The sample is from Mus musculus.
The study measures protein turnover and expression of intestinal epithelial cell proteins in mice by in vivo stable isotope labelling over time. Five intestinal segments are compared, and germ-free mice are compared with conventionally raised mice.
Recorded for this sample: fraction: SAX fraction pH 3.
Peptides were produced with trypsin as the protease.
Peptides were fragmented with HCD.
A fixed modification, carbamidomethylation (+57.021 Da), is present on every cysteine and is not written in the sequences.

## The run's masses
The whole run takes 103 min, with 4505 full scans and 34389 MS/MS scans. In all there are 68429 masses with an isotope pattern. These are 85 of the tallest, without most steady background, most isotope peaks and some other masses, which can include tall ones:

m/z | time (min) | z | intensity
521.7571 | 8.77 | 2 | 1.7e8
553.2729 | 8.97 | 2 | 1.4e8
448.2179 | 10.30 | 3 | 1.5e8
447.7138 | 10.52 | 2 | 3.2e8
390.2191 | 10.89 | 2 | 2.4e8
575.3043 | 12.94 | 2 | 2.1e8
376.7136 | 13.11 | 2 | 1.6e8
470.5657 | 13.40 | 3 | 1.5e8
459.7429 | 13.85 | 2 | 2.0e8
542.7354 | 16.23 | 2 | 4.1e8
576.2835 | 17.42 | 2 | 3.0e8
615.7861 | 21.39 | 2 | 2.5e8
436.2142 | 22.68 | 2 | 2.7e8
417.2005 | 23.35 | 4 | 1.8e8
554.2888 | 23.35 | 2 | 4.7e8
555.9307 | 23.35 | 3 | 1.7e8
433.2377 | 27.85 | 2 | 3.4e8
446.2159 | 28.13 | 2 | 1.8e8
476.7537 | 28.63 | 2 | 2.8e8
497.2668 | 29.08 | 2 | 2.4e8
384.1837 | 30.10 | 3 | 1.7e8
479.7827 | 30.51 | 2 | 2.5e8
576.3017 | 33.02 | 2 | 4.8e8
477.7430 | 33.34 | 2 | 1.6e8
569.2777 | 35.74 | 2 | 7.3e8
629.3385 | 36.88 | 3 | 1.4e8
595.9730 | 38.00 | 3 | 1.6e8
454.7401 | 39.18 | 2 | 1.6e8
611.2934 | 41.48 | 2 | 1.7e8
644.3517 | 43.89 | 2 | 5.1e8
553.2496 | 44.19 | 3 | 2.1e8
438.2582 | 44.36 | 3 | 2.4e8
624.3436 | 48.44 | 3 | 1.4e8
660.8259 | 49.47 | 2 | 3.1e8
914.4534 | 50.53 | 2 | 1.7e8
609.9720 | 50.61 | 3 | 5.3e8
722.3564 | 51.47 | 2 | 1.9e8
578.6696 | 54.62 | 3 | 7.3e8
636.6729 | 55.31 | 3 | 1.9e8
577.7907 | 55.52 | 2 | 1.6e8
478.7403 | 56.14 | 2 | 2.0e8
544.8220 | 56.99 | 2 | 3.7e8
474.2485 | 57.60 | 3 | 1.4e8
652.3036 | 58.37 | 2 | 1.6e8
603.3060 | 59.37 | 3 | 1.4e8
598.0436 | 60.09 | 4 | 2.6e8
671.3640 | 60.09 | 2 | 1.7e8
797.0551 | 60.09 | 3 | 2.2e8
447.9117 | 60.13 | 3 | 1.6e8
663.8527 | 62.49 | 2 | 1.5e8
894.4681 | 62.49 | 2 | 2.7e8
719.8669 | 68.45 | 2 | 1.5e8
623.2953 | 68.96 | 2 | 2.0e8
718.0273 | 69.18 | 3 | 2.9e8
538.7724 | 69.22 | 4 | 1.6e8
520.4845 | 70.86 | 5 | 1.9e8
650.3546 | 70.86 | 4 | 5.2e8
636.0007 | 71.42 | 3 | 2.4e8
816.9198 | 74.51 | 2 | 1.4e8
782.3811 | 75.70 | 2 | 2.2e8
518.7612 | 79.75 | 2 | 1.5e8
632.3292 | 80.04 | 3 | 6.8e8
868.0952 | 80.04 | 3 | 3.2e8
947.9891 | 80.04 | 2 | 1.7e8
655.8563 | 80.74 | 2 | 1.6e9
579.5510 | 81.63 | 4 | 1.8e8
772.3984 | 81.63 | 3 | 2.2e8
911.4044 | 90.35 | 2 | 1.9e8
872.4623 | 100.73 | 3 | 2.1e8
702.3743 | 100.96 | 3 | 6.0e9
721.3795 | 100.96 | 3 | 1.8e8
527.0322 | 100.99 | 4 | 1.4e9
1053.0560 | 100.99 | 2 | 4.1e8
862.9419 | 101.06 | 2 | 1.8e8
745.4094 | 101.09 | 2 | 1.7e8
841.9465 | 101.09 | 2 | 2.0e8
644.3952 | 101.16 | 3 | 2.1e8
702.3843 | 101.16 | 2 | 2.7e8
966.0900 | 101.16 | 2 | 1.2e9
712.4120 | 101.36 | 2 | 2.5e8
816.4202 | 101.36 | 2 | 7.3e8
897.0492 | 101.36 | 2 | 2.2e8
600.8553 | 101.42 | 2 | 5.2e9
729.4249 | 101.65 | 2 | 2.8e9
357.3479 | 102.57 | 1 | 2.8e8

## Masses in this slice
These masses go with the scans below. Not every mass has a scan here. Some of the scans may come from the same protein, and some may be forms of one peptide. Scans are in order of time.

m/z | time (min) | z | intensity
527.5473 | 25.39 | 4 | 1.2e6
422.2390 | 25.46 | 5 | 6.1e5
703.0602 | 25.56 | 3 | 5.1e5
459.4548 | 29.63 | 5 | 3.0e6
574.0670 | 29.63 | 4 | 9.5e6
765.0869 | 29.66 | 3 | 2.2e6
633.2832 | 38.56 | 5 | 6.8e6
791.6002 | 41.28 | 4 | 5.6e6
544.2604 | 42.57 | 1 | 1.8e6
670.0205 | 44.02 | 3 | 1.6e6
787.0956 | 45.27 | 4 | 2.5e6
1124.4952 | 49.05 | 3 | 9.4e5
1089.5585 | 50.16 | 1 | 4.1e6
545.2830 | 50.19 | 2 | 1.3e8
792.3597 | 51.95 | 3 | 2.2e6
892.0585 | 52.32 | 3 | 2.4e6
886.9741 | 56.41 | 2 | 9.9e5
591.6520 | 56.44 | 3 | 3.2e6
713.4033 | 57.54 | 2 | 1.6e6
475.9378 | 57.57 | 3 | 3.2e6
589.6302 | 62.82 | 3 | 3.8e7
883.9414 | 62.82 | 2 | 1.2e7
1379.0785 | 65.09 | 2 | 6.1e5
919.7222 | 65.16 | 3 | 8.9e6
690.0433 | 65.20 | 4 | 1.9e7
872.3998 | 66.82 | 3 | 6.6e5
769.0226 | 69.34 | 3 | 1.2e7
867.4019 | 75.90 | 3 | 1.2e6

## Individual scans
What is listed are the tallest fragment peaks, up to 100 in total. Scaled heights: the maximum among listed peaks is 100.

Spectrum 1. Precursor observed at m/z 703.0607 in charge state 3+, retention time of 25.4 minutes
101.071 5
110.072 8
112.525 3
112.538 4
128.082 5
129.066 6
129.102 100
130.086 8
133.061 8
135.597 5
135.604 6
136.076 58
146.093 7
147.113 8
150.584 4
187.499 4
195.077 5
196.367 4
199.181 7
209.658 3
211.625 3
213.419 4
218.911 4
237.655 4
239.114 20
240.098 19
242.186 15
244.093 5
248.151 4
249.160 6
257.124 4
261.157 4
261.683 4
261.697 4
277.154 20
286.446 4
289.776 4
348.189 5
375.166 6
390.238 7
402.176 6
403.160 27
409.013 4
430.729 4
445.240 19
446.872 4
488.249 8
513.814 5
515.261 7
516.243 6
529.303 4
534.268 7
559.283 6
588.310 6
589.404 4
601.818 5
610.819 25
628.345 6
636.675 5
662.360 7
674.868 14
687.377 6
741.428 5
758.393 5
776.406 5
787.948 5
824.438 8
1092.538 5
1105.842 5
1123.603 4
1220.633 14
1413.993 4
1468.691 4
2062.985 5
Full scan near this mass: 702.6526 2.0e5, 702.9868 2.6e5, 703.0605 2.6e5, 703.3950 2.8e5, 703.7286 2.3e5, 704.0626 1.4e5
Fragment annotation: y1 (147.113); y2 (261.157); y3 (348.189); y4 (445.240); y5 (559.283); y6 (687.377); y7 (824.438); y11 (1220.633); y11++ (610.819); y12++ (674.868); y14++ (787.948); b2 (257.124); y1-H2O (129.102); y1-NH3 (130.086); y11-H2O++ (601.818); b2-H2O (239.114); b2-NH3 (240.098); b3-H2O (402.176); b3-NH3 (403.160); b4-H2O (515.261); b4-NH3 (516.243); b5-H2O (628.345); b6-H2O (741.428); a1 (101.071); LK internal (242.186); YI-CO internal (249.160); YI internal (277.154); YII internal (390.238); PGEIH internal (534.268); PGEIHK internal (662.360); immonium H (110.072); immonium Y (136.076)
Putative IDs:
1. QQYIILKPGEIHKNPSNK | confident
Protein: Mucin-2 (Muc2, Q80Z19)

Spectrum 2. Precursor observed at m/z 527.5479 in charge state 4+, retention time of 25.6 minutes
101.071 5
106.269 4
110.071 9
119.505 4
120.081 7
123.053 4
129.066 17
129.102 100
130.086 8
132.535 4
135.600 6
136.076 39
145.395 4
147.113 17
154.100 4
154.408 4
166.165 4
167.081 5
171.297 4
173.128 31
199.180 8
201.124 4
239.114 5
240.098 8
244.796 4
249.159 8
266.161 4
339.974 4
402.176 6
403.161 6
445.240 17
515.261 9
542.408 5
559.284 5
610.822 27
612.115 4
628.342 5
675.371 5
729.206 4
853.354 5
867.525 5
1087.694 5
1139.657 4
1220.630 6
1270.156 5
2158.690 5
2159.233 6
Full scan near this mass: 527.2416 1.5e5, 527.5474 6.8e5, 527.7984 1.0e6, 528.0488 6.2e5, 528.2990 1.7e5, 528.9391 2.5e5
The same neutral mass as scan 1, in a different charge state and at about the same time. Shared peaks include scan 1's y1, y4, y5, y11 and y11++.
Fragment annotation: y1 (147.113); y4 (445.240); y5 (559.284); y11 (1220.630); y11++ (610.822); y1-H2O (129.102); y1-NH3 (130.086); b2-H2O (239.114); b2-NH3 (240.098); b3-H2O (402.176); b3-NH3 (403.161); b4-H2O (515.261); b5-H2O (628.342); a1 (101.071); immonium H (110.071); immonium Y (136.076)
Putative IDs:
1. QQYIILKPGEIHKNPSNK | tentative
Protein: Mucin-2 (Muc2, Q80Z19), if the peptide is right

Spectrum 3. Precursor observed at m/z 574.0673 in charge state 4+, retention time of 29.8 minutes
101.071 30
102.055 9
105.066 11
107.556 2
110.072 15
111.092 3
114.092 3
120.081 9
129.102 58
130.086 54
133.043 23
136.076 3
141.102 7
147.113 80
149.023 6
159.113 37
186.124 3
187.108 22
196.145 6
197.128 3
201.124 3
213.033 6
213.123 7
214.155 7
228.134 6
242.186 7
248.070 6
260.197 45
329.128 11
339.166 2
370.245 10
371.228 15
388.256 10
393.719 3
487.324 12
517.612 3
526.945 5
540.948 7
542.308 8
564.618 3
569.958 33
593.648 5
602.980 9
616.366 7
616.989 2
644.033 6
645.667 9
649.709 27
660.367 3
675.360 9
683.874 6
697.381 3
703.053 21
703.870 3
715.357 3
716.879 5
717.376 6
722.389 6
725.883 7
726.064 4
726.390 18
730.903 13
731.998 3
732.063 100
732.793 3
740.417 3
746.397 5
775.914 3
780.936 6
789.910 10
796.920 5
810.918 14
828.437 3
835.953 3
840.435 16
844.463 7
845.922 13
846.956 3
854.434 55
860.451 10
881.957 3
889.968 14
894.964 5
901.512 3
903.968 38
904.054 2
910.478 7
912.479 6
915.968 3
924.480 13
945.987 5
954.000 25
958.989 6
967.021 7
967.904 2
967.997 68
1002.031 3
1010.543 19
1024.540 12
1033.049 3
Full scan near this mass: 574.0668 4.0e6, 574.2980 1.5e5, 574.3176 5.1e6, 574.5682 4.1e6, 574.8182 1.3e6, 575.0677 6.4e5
Fragment annotation: y1 (147.113); y2 (260.197); y3 (388.256); y4 (487.324); y5 (616.366); y11++ (683.874); y12++ (740.417); y16+++ (649.709); y17+++ (703.053); y18+++ (732.063); b2 (187.108); b11++ (660.367); b15++ (903.968); b15+++ (602.980); y1-H2O (129.102); y1-NH3 (130.086); y2-H2O (242.186); y3-H2O (370.245); y3-NH3 (371.228); y11-NH3++ (675.360); b3-H2O (329.128); b8-NH3 (910.478); b15-H2O++ (894.964); a2 (159.113); VQ internal (228.134); SC internal (248.070); immonium Q (101.071); immonium E (102.055); immonium H (110.072); immonium C(cam) (133.043)
Putative IDs:
1. VSCPRTLIVRHETQEVQIK | confident
Protein: Mucin-2 (Muc2, Q80Z19)

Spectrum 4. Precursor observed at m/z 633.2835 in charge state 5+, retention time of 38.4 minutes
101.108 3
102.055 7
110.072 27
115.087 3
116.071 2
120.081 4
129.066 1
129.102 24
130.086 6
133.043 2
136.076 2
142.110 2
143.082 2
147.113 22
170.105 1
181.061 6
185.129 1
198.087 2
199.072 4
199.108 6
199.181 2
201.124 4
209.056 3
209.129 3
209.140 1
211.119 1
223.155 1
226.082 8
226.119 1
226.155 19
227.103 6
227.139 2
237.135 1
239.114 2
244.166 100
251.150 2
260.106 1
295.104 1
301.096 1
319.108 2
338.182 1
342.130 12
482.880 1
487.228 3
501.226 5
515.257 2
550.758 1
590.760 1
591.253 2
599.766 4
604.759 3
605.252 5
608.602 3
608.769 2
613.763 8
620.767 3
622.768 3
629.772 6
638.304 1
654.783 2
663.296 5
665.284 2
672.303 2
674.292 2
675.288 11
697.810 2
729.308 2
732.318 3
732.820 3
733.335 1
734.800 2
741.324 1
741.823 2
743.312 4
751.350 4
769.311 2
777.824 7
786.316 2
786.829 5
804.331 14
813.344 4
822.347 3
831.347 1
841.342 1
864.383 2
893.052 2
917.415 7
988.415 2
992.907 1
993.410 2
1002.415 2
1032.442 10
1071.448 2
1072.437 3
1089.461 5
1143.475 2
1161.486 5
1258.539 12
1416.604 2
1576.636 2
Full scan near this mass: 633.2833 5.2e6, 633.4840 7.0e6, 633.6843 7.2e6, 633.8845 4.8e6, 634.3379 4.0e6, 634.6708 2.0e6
Fragment annotation: y1 (147.113); y2 (244.166); y11++ (638.304); y13++ (751.350); b11++ (622.768); b12++ (672.303); b15++ (831.347); y1-H2O (129.102); y1-NH3 (130.086); y2-H2O (226.155); y2-NH3 (227.139); b2-H2O (226.082); b8-H2O (841.342); b9-H2O (988.415); b10-H2O (1089.461); b11-H2O++ (613.763); b12-H2O++ (663.296); b13-H2O++ (743.312); b14-H2O++ (786.829); b15-H2O++ (822.347); b18-H2O++ (992.907); a1 (102.055); AA-CO internal (115.087); AA internal (143.082); PE-CO internal (199.108); HV-CO internal (209.140); TH-CO internal (211.119); PE internal (227.103); HV internal (237.135); TH internal (239.114); VC internal (260.106); CSA-H2O internal (301.096); CSA internal (319.108); THV internal (338.182); PED internal (342.130); TFTH internal (487.228); immonium K (101.108); immonium H (110.072); immonium F (120.081); immonium C(cam) (133.043); b18-H2O++ iso1 (993.410)
Putative IDs:
1. ENGGDRETFTHVCSAPEDIECRAATDPK | tentative
Protein: Mucin-2 (Muc2, Q80Z19), if the peptide is right

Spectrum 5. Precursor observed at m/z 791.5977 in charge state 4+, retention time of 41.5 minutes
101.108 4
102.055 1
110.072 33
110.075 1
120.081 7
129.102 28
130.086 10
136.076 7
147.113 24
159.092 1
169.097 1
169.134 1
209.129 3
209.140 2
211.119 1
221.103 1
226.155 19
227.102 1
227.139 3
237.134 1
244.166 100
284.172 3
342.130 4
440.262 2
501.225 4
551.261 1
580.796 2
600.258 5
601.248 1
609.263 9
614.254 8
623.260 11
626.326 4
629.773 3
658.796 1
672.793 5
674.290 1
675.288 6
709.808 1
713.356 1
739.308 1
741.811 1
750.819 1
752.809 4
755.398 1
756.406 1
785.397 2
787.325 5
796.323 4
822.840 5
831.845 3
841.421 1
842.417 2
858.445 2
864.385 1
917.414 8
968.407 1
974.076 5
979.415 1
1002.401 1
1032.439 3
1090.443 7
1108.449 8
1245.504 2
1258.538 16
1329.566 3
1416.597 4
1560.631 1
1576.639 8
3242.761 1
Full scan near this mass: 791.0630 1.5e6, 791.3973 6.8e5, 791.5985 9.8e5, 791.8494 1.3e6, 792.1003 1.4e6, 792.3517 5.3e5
Fragment annotation: y1 (147.113); y2 (244.166); y10++ (580.796); b10 (1108.449); b11 (1245.504); b11++ (623.260); b12++ (672.793); b13++ (752.809); b14++ (796.323); b15++ (831.845); b18++ (1002.401); b26+++ (974.076); y1-H2O (129.102); y1-NH3 (130.086); y2-H2O (226.155); y2-NH3 (227.139); b10-H2O (1090.443); b11-H2O++ (614.254); b14-H2O++ (787.325); b15-H2O++ (822.840); a1 (102.055); AP internal (169.097); HV-CO internal (209.140); PE internal (227.102); HV internal (237.134); PED internal (342.130); immonium K (101.108); immonium H (110.072); immonium F (120.081)
Putative IDs:
1. EN[Deamidated]GGDRETFTHVCSAPEDIECRAATDPK | leaning
Protein: Mucin-2 (Muc2, Q80Z19), if the peptide is right

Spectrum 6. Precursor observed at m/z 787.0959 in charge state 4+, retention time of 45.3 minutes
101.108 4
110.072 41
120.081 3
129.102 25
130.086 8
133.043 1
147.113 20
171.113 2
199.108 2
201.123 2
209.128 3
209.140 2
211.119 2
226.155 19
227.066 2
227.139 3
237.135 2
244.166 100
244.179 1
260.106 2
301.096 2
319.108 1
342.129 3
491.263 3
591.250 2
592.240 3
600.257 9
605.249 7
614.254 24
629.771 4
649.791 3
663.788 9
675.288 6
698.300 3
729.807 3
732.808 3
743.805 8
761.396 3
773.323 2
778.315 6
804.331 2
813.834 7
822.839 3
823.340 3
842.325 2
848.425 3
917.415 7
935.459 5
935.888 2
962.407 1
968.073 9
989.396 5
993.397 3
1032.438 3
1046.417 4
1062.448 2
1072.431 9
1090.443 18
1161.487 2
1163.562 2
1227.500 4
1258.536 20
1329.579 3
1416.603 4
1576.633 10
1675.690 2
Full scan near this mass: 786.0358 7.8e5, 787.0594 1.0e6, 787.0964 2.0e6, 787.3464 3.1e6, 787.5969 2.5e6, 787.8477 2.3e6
Fragment annotation: y1 (147.113); y2 (244.166); b2 (227.066); b8 (842.325); b9 (989.396); b10 (1090.443); b11 (1227.500); b11++ (614.254); b12++ (663.788); b13++ (743.805); b15++ (822.839); b17++ (935.888); b18++ (993.397); b26+++ (968.073); y1-H2O (129.102); y1-NH3 (130.086); y2-H2O (226.155); y2-NH3 (227.139); b10-H2O (1072.431); b11-H2O++ (605.249); b14-H2O++ (778.315); b15-H2O++ (813.834); a10 (1062.448); HV-CO internal (209.140); HV internal (237.135); VC internal (260.106); CSA-H2O internal (301.096); CSA internal (319.108); PED internal (342.129); immonium K (101.108); immonium H (110.072); immonium F (120.081); immonium C(cam) (133.043); b15++ iso1 (823.340)
Putative IDs:
1. EN[Ammonia-loss]GGDRETFTHVCSAPEDIECRAATDPK | doubtful
Protein: Mucin-2 (Muc2, Q80Z19), if the peptide is right

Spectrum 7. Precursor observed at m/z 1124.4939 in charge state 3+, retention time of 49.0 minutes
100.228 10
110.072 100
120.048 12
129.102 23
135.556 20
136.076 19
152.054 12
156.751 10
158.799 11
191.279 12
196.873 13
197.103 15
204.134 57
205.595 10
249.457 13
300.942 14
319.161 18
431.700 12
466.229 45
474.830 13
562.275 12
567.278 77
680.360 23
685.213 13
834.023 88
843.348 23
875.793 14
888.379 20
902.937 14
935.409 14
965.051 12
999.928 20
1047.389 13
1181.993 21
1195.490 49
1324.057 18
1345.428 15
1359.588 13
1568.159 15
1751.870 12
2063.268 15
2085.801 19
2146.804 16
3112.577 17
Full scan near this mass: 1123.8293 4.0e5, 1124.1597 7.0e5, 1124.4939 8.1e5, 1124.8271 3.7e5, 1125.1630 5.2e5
Fragment annotation: y2 (204.134); y3 (319.161); y4 (466.229); y5 (567.278); y6 (680.360); b20++ (1195.490); y1-H2O (129.102); b2-NH3 (197.103); immonium H (110.072); immonium Y (136.076)
Putative IDs:
1. GRWECTRYACHSTCSIYGSGHYITFDGK at M+2 | tentative
Protein: Mucin-2 (Muc2, Q80Z19), if the peptide is right

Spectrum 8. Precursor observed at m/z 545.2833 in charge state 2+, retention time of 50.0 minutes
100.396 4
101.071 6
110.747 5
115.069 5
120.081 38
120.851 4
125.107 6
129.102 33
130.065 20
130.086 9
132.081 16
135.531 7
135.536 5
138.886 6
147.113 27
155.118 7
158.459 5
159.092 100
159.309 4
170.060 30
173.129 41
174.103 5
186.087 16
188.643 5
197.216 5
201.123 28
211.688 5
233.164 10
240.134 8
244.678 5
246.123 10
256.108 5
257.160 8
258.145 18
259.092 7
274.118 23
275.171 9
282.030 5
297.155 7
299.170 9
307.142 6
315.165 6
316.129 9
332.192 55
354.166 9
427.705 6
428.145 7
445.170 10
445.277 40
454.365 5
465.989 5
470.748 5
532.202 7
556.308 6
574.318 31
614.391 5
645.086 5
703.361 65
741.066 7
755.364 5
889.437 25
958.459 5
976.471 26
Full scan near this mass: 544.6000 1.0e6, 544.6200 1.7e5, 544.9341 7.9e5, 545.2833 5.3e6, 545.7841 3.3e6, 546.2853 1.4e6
Fragment annotation: y1 (147.113); y2 (275.171); y3 (332.192); y4 (445.277); y5 (574.318); y6 (703.361); y7 (889.437); y8 (976.471); b2 (201.123); y1-H2O (129.102); y1-NH3 (130.086); y2-H2O (257.160); y2-NH3 (258.145); y3-NH3 (315.165); y5-H2O (556.308); y8-H2O (958.459); a2 (173.129); GQ internal (186.087); SW-CO internal (246.123); SW-H2O internal (256.108); EE internal (259.092); SW internal (274.118); LGQ internal (299.170); WE internal (316.129); WEE internal (445.170); SWEE internal (532.202); immonium Q (101.071); immonium W (159.092)
Putative IDs:
1. LSWEELGQK | confident
Protein: Mucin-2 (Muc2, Q80Z19)

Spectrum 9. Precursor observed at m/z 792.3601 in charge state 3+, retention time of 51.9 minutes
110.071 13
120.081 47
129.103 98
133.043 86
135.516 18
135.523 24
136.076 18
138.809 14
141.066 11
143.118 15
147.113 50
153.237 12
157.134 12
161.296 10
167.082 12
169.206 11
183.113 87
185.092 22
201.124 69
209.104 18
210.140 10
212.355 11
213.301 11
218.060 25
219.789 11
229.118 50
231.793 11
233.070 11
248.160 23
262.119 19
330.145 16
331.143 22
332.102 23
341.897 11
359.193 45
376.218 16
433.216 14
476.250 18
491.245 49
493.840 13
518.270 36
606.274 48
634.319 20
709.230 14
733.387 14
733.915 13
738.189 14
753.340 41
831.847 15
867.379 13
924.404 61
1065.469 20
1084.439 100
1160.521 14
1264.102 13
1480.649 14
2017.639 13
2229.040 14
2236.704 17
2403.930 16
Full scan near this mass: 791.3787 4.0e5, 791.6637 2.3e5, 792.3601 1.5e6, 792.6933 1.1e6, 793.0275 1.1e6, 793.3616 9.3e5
Fragment annotation: y1 (147.113); y2 (248.160); y3 (376.218); y4 (491.245); y5 (606.274); y6 (753.340); y7 (867.379); y8 (924.404); y9 (1084.439); b2 (229.118); y1-H2O (129.103); y3-NH3 (359.193); y19-NH3++ (1065.469); a2 (201.124); PS-H2O internal (167.082); PS internal (185.092); CG internal (218.060); NF internal (262.119); CGL internal (331.143); CGN internal (332.102); PSYK internal (476.250); PSYKGT internal (634.319); immonium F (120.081); immonium C(cam) (133.043); immonium Y (136.076)
Putative IDs:
1. LDPSYKGTVCGLCGNFDDQTK | confident
Protein: Mucin-2 (Muc2, Q80Z19)

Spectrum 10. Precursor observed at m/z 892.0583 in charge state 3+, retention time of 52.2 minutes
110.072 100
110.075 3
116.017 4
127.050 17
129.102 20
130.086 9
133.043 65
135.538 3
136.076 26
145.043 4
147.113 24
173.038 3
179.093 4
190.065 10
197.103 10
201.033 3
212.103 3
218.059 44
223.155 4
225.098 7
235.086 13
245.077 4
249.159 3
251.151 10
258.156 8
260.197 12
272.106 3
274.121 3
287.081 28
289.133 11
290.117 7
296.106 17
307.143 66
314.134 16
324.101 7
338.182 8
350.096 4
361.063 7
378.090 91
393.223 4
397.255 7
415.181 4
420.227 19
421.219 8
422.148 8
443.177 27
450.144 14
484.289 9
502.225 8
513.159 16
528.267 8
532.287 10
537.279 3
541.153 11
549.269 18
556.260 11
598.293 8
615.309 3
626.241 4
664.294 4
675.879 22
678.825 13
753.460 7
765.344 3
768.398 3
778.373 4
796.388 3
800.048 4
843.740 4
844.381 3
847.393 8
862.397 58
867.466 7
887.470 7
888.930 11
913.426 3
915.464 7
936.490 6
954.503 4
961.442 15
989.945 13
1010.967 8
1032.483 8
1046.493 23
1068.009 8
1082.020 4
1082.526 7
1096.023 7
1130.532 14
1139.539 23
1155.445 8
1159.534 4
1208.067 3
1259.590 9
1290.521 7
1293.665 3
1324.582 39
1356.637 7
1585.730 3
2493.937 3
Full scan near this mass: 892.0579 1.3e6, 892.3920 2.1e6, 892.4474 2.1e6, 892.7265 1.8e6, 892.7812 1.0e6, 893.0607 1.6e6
Fragment annotation: y1 (147.113); y2 (307.143); y3 (420.227); y4 (549.269); y5 (664.294); y6 (765.344); y7 (862.397); y12 (1259.590); y13 (1356.637); y13++ (678.825); y16++ (888.930); y18++ (1010.967); b2 (218.059); b3 (378.090); b4 (541.153); b9 (1155.445); y1-H2O (129.102); y1-NH3 (130.086); y2-H2O (289.133); y2-NH3 (290.117); y7-H2O (844.381); a1 (133.043); a2 (190.065); a3 (350.096); a4 (513.159); PGG internal (212.103); ED internal (245.077); TR internal (258.156); IC internal (274.121); CY-CO internal (296.106); PTD internal (314.134); CY internal (324.101); TRY internal (421.219); PTDE internal (443.177); EDTR internal (502.225); PTDEI internal (556.260); immonium Y (136.076)
Putative IDs:
1. CGCYIEDTRYPPGGSVPTDEICK | confident
Protein: Mucin-2 (Muc2, Q80Z19)

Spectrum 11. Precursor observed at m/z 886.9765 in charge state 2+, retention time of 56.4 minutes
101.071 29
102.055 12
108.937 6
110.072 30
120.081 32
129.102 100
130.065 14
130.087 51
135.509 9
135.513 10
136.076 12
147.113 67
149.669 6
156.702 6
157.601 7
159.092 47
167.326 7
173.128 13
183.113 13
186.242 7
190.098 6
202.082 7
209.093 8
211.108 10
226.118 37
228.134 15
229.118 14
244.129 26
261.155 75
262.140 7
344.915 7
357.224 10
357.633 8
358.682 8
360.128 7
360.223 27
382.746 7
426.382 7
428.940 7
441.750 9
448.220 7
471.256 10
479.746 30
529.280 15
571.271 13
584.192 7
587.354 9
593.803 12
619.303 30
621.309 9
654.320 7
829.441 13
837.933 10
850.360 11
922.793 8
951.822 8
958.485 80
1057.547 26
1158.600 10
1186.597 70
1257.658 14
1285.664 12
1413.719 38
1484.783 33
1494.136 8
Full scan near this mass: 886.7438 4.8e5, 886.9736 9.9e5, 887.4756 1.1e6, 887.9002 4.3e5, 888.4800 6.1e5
Fragment annotation: y1 (147.113); y2 (261.155); y3 (360.223); y5 (587.354); b3 (357.224); b5 (619.303); b7 (829.441); b8 (958.485); b8++ (479.746); b9 (1057.547); b9++ (529.280); b10 (1186.597); b10++ (593.803); b11 (1285.664); b12 (1413.719); y1-H2O (129.102); y1-NH3 (130.087); y2-NH3 (244.129); y4-NH3 (471.256); b2-H2O (183.113); a2 (173.128); a10 (1158.600); EV-H2O internal (211.108); VQ internal (228.134); EV internal (229.118); immonium Q (101.071); immonium E (102.055)
Putative IDs:
1. TVRMMPIEVEVQVNK | confident
Protein: Mucin-2 (Muc2, Q80Z19)

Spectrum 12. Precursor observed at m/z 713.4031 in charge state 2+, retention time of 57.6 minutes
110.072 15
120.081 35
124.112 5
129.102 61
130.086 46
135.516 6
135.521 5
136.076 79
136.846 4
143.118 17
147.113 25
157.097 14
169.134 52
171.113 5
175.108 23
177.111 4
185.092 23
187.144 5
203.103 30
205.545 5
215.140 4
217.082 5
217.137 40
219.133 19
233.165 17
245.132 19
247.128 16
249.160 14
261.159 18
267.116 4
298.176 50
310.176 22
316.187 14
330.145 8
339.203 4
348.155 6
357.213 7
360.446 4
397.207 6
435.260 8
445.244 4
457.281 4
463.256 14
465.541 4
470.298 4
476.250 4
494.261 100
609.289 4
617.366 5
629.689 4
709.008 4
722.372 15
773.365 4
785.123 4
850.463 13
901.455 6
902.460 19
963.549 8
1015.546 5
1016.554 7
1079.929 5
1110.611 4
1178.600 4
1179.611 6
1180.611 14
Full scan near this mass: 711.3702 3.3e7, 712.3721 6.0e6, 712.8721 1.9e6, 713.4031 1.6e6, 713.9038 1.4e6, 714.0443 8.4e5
Fragment annotation: y1 (147.113); y2 (310.176); y3 (397.207); y4 (494.261); y5 (609.289); y6 (722.372); y7 (850.463); y8 (963.549); y9 (1110.611); b2 (203.103); b3 (316.187); b4 (463.256); y1-H2O (129.102); y1-NH3 (130.086); y4-H2O (476.250); b2-H2O (185.092); b3-H2O (298.176); b4-H2O (445.244); a2 (175.108); a4 (435.260); TI-CO internal (187.144); TI internal (215.140); IF-CO internal (233.165); IF internal (261.159); PSY-H2O internal (330.145); PSY internal (348.155); KLD internal (357.213); IKLD internal (470.298); immonium F (120.081); immonium Y (136.076)
Putative IDs:
1. TTIFIKLDPSYK | confident
Protein: Mucin-2 (Muc2, Q80Z19)

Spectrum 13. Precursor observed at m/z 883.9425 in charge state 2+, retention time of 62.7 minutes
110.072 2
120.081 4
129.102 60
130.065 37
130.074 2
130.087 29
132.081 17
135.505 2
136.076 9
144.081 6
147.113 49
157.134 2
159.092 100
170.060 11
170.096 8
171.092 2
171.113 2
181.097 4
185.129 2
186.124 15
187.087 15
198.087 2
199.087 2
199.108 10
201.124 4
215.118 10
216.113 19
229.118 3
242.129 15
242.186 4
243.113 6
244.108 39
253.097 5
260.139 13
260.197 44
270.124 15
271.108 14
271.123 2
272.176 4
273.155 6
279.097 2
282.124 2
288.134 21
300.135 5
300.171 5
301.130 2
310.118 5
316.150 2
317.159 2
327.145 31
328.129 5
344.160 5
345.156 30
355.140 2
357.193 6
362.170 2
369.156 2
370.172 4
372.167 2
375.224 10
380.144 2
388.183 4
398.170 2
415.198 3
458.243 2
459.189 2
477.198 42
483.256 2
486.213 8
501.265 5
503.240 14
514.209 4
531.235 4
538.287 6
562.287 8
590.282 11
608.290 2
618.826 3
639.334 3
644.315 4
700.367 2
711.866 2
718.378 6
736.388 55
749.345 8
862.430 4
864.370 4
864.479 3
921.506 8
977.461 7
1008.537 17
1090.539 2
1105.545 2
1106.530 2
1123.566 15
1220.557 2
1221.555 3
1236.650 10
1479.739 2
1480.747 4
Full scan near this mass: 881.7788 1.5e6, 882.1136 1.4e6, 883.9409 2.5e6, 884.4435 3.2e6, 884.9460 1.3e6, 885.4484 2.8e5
Fragment annotation: y1 (147.113); y2 (260.197); y3 (375.224); y4 (538.287); y5 (639.334); y6 (736.388); y7 (864.479); y8 (921.506); y9 (1008.537); y10 (1123.566); y10++ (562.287); y11 (1236.650); y11++ (618.826); y12++ (711.866); y13 (1479.739); b2 (288.134); b3 (345.156); b4 (531.235); b5 (644.315); y1-H2O (129.102); y1-NH3 (130.087); y2-H2O (242.186); y6-H2O (718.378); y10-H2O (1105.545); y10-NH3 (1106.530); b2-H2O (270.124); b3-H2O (327.145); a2 (260.139); a3 (317.159); a4 (503.240); PT-CO internal (171.113); PT-H2O internal (181.097); GK internal (186.124); PT internal (199.108); LD-CO internal (201.124); GW-CO internal (216.113); LD internal (229.118); GW internal (244.108); WL-CO internal (272.176); SGK internal (273.155); YD internal (279.097); WL internal (300.171); LDS internal (316.150); PTY-H2O internal (344.160); GWL internal (357.193); PTY internal (362.170); TYD internal (380.144); DSGK internal (388.183); WLD internal (415.198); TGWL internal (458.243); PTYD internal (477.198); PTYDI internal (590.282); immonium Y (136.076); immonium W (159.092)
Putative IDs:
1. WTGWLDSGKPTYDIK | confident
Protein: Mucin-2 (Muc2, Q80Z19)

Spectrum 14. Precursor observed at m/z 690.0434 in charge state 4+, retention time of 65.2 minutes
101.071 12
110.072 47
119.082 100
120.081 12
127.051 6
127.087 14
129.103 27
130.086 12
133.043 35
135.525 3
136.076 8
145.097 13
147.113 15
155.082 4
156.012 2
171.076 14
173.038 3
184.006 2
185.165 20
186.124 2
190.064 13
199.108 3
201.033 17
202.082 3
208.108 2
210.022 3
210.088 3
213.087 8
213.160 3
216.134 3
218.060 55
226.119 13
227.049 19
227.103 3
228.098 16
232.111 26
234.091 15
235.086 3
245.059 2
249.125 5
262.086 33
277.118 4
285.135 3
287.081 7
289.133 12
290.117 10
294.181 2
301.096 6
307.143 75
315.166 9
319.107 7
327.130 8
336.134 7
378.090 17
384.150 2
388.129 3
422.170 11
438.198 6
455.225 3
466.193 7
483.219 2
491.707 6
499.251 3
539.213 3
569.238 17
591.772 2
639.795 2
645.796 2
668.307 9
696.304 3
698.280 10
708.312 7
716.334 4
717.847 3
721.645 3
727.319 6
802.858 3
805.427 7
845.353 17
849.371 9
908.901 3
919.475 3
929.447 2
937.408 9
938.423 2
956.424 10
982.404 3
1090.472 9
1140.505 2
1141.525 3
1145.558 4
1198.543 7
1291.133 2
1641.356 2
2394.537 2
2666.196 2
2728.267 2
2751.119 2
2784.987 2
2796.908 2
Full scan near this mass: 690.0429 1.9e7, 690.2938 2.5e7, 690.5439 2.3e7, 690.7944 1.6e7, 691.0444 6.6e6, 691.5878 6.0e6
Fragment annotation: y1 (147.113); y2 (307.143); y3 (422.170); y4 (569.238); y5 (698.280); y6 (845.353); y7 (982.404); y7++ (491.707); y13++ (849.371); y17+++ (708.312); y18++ (1090.472); y18+++ (727.319); b2 (262.086); b3 (319.107); y1-H2O (129.103); y1-NH3 (130.086); y2-H2O (289.133); y2-NH3 (290.117); b3-H2O (301.096); a2 (234.091); PDN internal (327.130); CGC internal (378.090); GPDN internal (384.150); FEFD internal (539.213); PREFGE internal (716.334); immonium H (110.072); immonium F (120.081); immonium C(cam) (133.043)
Putative IDs:
1. TCGCVGPDNVPREFGEHFEFDCK | confident
Protein: Mucin-2 (Muc2, Q80Z19)

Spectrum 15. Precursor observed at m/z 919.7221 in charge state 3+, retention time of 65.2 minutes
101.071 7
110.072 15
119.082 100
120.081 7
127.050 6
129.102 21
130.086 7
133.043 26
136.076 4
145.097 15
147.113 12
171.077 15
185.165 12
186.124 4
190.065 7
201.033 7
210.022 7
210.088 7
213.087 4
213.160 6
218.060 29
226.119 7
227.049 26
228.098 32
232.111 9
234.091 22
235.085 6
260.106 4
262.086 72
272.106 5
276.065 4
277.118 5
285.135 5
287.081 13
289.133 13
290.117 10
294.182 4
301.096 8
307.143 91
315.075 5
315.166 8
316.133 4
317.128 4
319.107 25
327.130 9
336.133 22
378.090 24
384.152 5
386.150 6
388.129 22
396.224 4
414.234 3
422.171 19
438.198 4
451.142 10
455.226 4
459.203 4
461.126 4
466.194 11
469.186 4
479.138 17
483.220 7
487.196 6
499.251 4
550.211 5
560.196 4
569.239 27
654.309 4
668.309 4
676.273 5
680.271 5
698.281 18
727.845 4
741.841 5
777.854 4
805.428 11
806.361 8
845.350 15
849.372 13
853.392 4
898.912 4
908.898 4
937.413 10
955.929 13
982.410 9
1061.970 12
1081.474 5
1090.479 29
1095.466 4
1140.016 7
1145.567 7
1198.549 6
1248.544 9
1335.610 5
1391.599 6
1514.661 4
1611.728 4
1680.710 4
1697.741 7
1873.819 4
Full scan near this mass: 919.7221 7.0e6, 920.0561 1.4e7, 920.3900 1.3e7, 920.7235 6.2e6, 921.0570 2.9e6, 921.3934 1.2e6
The same neutral mass as scan 14, at another charge and at about the same time. The peaks in common include scan 14's y2, y3, y4, y5, y6, y7, y13++ and y18++.
Fragment annotation: y1 (147.113); y2 (307.143); y3 (422.171); y4 (569.239); y5 (698.281); y6 (845.350); y7 (982.410); y13 (1697.741); y13++ (849.372); y14++ (898.912); y15++ (955.929); y17++ (1061.970); y18++ (1090.479); y19++ (1140.016); y21++ (1248.544); b2 (262.086); b3 (319.107); b4 (479.138); y1-H2O (129.102); y1-NH3 (130.086); y2-H2O (289.133); y2-NH3 (290.117); y5-H2O (680.271); y13-NH3 (1680.710); y18-H2O++ (1081.474); b3-H2O (301.096); b4-H2O (461.126); b5-H2O (560.196); a2 (234.091); a4 (451.142); CG-CO internal (190.065); PD internal (213.087); CG internal (218.060); CV-CO internal (232.111); CV internal (260.106); DC internal (276.065); EF internal (277.118); HF internal (285.135); GCV internal (317.128); PDN internal (327.130); CGC internal (378.090); GPDN internal (384.152); immonium H (110.072); immonium F (120.081); immonium C(cam) (133.043)
Putative IDs:
1. TCGCVGPDNVPREFGEHFEFDCK | confident
Protein: Mucin-2 (Muc2, Q80Z19)

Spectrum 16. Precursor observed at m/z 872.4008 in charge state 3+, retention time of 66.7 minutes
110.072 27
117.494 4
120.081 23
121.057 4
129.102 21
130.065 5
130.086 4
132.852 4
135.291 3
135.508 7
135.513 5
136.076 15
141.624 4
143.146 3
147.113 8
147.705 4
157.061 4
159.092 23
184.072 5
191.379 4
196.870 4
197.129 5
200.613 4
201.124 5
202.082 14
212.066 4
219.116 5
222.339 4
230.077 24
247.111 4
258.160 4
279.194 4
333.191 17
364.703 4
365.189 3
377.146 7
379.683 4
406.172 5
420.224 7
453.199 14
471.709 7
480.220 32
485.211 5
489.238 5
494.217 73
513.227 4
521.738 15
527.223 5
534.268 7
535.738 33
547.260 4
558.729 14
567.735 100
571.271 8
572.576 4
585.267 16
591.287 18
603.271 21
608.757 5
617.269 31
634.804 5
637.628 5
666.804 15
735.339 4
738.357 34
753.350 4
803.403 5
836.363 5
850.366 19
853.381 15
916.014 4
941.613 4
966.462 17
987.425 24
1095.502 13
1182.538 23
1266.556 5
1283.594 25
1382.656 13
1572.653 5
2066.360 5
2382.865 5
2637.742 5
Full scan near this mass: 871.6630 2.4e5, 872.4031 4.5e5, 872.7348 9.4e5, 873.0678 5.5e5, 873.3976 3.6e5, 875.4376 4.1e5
Fragment annotation: y1 (147.113); y2 (333.191); y3 (420.224); y4 (534.268); y5 (591.287); y6 (738.357); y7 (853.381); y8 (966.462); y9 (1095.502); y10 (1182.538); y11 (1283.594); y12 (1382.656); b2 (230.077); b3 (377.146); b6 (735.339); b7 (850.366); b8 (987.425); b8++ (494.217); b9++ (567.735); b10++ (617.269); b11++ (666.804); y1-H2O (129.102); y1-NH3 (130.086); y7-NH3 (836.363); y11-NH3 (1266.556); b2-H2O (212.066); b8-H2O++ (485.211); b9-H2O++ (558.729); b10-NH3++ (608.757); a2 (202.082); VT internal (201.124); M[Oxidation]V-CO internal (219.116); M[Oxidation]V internal (247.111); FGNS internal (406.172); immonium H (110.072); immonium F (120.081); immonium W (159.092)
Putative IDs:
1. NDFTTRDHM[Oxidation]VVTSELDFGNSWK | confident
Protein: Mucin-2 (Muc2, Q80Z19)

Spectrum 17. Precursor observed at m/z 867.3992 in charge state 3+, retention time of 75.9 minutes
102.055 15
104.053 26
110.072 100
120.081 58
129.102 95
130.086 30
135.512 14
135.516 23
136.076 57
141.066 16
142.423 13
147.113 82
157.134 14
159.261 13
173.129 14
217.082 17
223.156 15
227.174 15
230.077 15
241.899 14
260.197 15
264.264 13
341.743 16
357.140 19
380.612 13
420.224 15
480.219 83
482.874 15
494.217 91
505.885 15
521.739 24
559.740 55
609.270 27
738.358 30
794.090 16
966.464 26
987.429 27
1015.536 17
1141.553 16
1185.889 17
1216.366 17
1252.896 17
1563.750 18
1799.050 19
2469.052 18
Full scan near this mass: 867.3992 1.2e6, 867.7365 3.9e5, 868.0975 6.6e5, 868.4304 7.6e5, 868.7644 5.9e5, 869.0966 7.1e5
Fragment annotation: y1 (147.113); y3 (420.224); y6 (738.358); y8 (966.464); b2 (230.077); b8 (987.429); b8++ (494.217); b9++ (559.740); b10++ (609.270); y1-H2O (129.102); y1-NH3 (130.086); SE internal (217.082); immonium E (102.055); immonium M (104.053); immonium H (110.072); immonium F (120.081)
Putative IDs:
1. NDFTTRDHMVVTSELDFGNSWK at M+1 | fairly confident
Protein: Mucin-2 (Muc2, Q80Z19)

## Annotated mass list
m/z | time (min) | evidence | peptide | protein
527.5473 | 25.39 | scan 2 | QQYIILKPGEIHKNPSNK (uncertain) | Muc2, if the peptide is right
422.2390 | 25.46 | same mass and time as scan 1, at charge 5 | QQYIILKPGEIHKNPSNK | Muc2
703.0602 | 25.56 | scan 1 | QQYIILKPGEIHKNPSNK | Muc2
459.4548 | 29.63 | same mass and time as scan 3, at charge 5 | VSCPRTLIVRHETQEVQIK | Muc2
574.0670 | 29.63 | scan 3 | VSCPRTLIVRHETQEVQIK | Muc2
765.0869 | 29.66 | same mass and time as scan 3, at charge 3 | VSCPRTLIVRHETQEVQIK | Muc2
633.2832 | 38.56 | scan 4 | ENGGDRETFTHVCSAPEDIECRAATDPK (uncertain) | Muc2, if the peptide is right
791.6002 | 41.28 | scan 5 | EN[Deamidated]GGDRETFTHVCSAPEDIECRAATDPK (uncertain) | Muc2, if the peptide is right
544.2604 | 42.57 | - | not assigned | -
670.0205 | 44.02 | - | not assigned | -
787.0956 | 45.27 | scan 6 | EN[Ammonia-loss]GGDRETFTHVCSAPEDIECRAATDPK (only a guess) | Muc2, if the peptide is right
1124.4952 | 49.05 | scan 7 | GRWECTRYACHSTCSIYGSGHYITFDGK at M+2 (uncertain) | Muc2, if the peptide is right
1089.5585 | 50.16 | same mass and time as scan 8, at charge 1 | LSWEELGQK | Muc2
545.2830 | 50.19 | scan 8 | LSWEELGQK | Muc2
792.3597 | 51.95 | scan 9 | LDPSYKGTVCGLCGNFDDQTK | Muc2
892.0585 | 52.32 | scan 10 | CGCYIEDTRYPPGGSVPTDEICK | Muc2
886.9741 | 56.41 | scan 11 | TVRMMPIEVEVQVNK | Muc2
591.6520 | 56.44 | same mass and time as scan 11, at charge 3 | TVRMMPIEVEVQVNK | Muc2
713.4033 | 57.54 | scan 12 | TTIFIKLDPSYK | Muc2
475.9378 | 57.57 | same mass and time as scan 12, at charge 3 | TTIFIKLDPSYK | Muc2
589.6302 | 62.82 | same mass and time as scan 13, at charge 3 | WTGWLDSGKPTYDIK | Muc2
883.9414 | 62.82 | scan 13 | WTGWLDSGKPTYDIK | Muc2
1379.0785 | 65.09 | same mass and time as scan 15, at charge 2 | TCGCVGPDNVPREFGEHFEFDCK | Muc2
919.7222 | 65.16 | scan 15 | TCGCVGPDNVPREFGEHFEFDCK | Muc2
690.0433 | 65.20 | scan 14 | TCGCVGPDNVPREFGEHFEFDCK | Muc2
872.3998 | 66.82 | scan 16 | NDFTTRDHM[Oxidation]VVTSELDFGNSWK | Muc2
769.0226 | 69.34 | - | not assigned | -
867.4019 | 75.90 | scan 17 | NDFTTRDHMVVTSELDFGNSWK at M+1 | Muc2

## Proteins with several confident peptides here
- Scans 1, 3, 8, 9, 10, 11, 12, 13, 14, 15, 16 and 17: 10 peptides of Mucin-2 (Muc2, Q80Z19). These scans cover residues 972-1020, 1185-1207, 1340-1348, 2877-2891, 3934-3967, 4210-4232 and 4398-4415 of its 4576 residues. Scans 2, 4, 5, 6 and 7 may belong here too.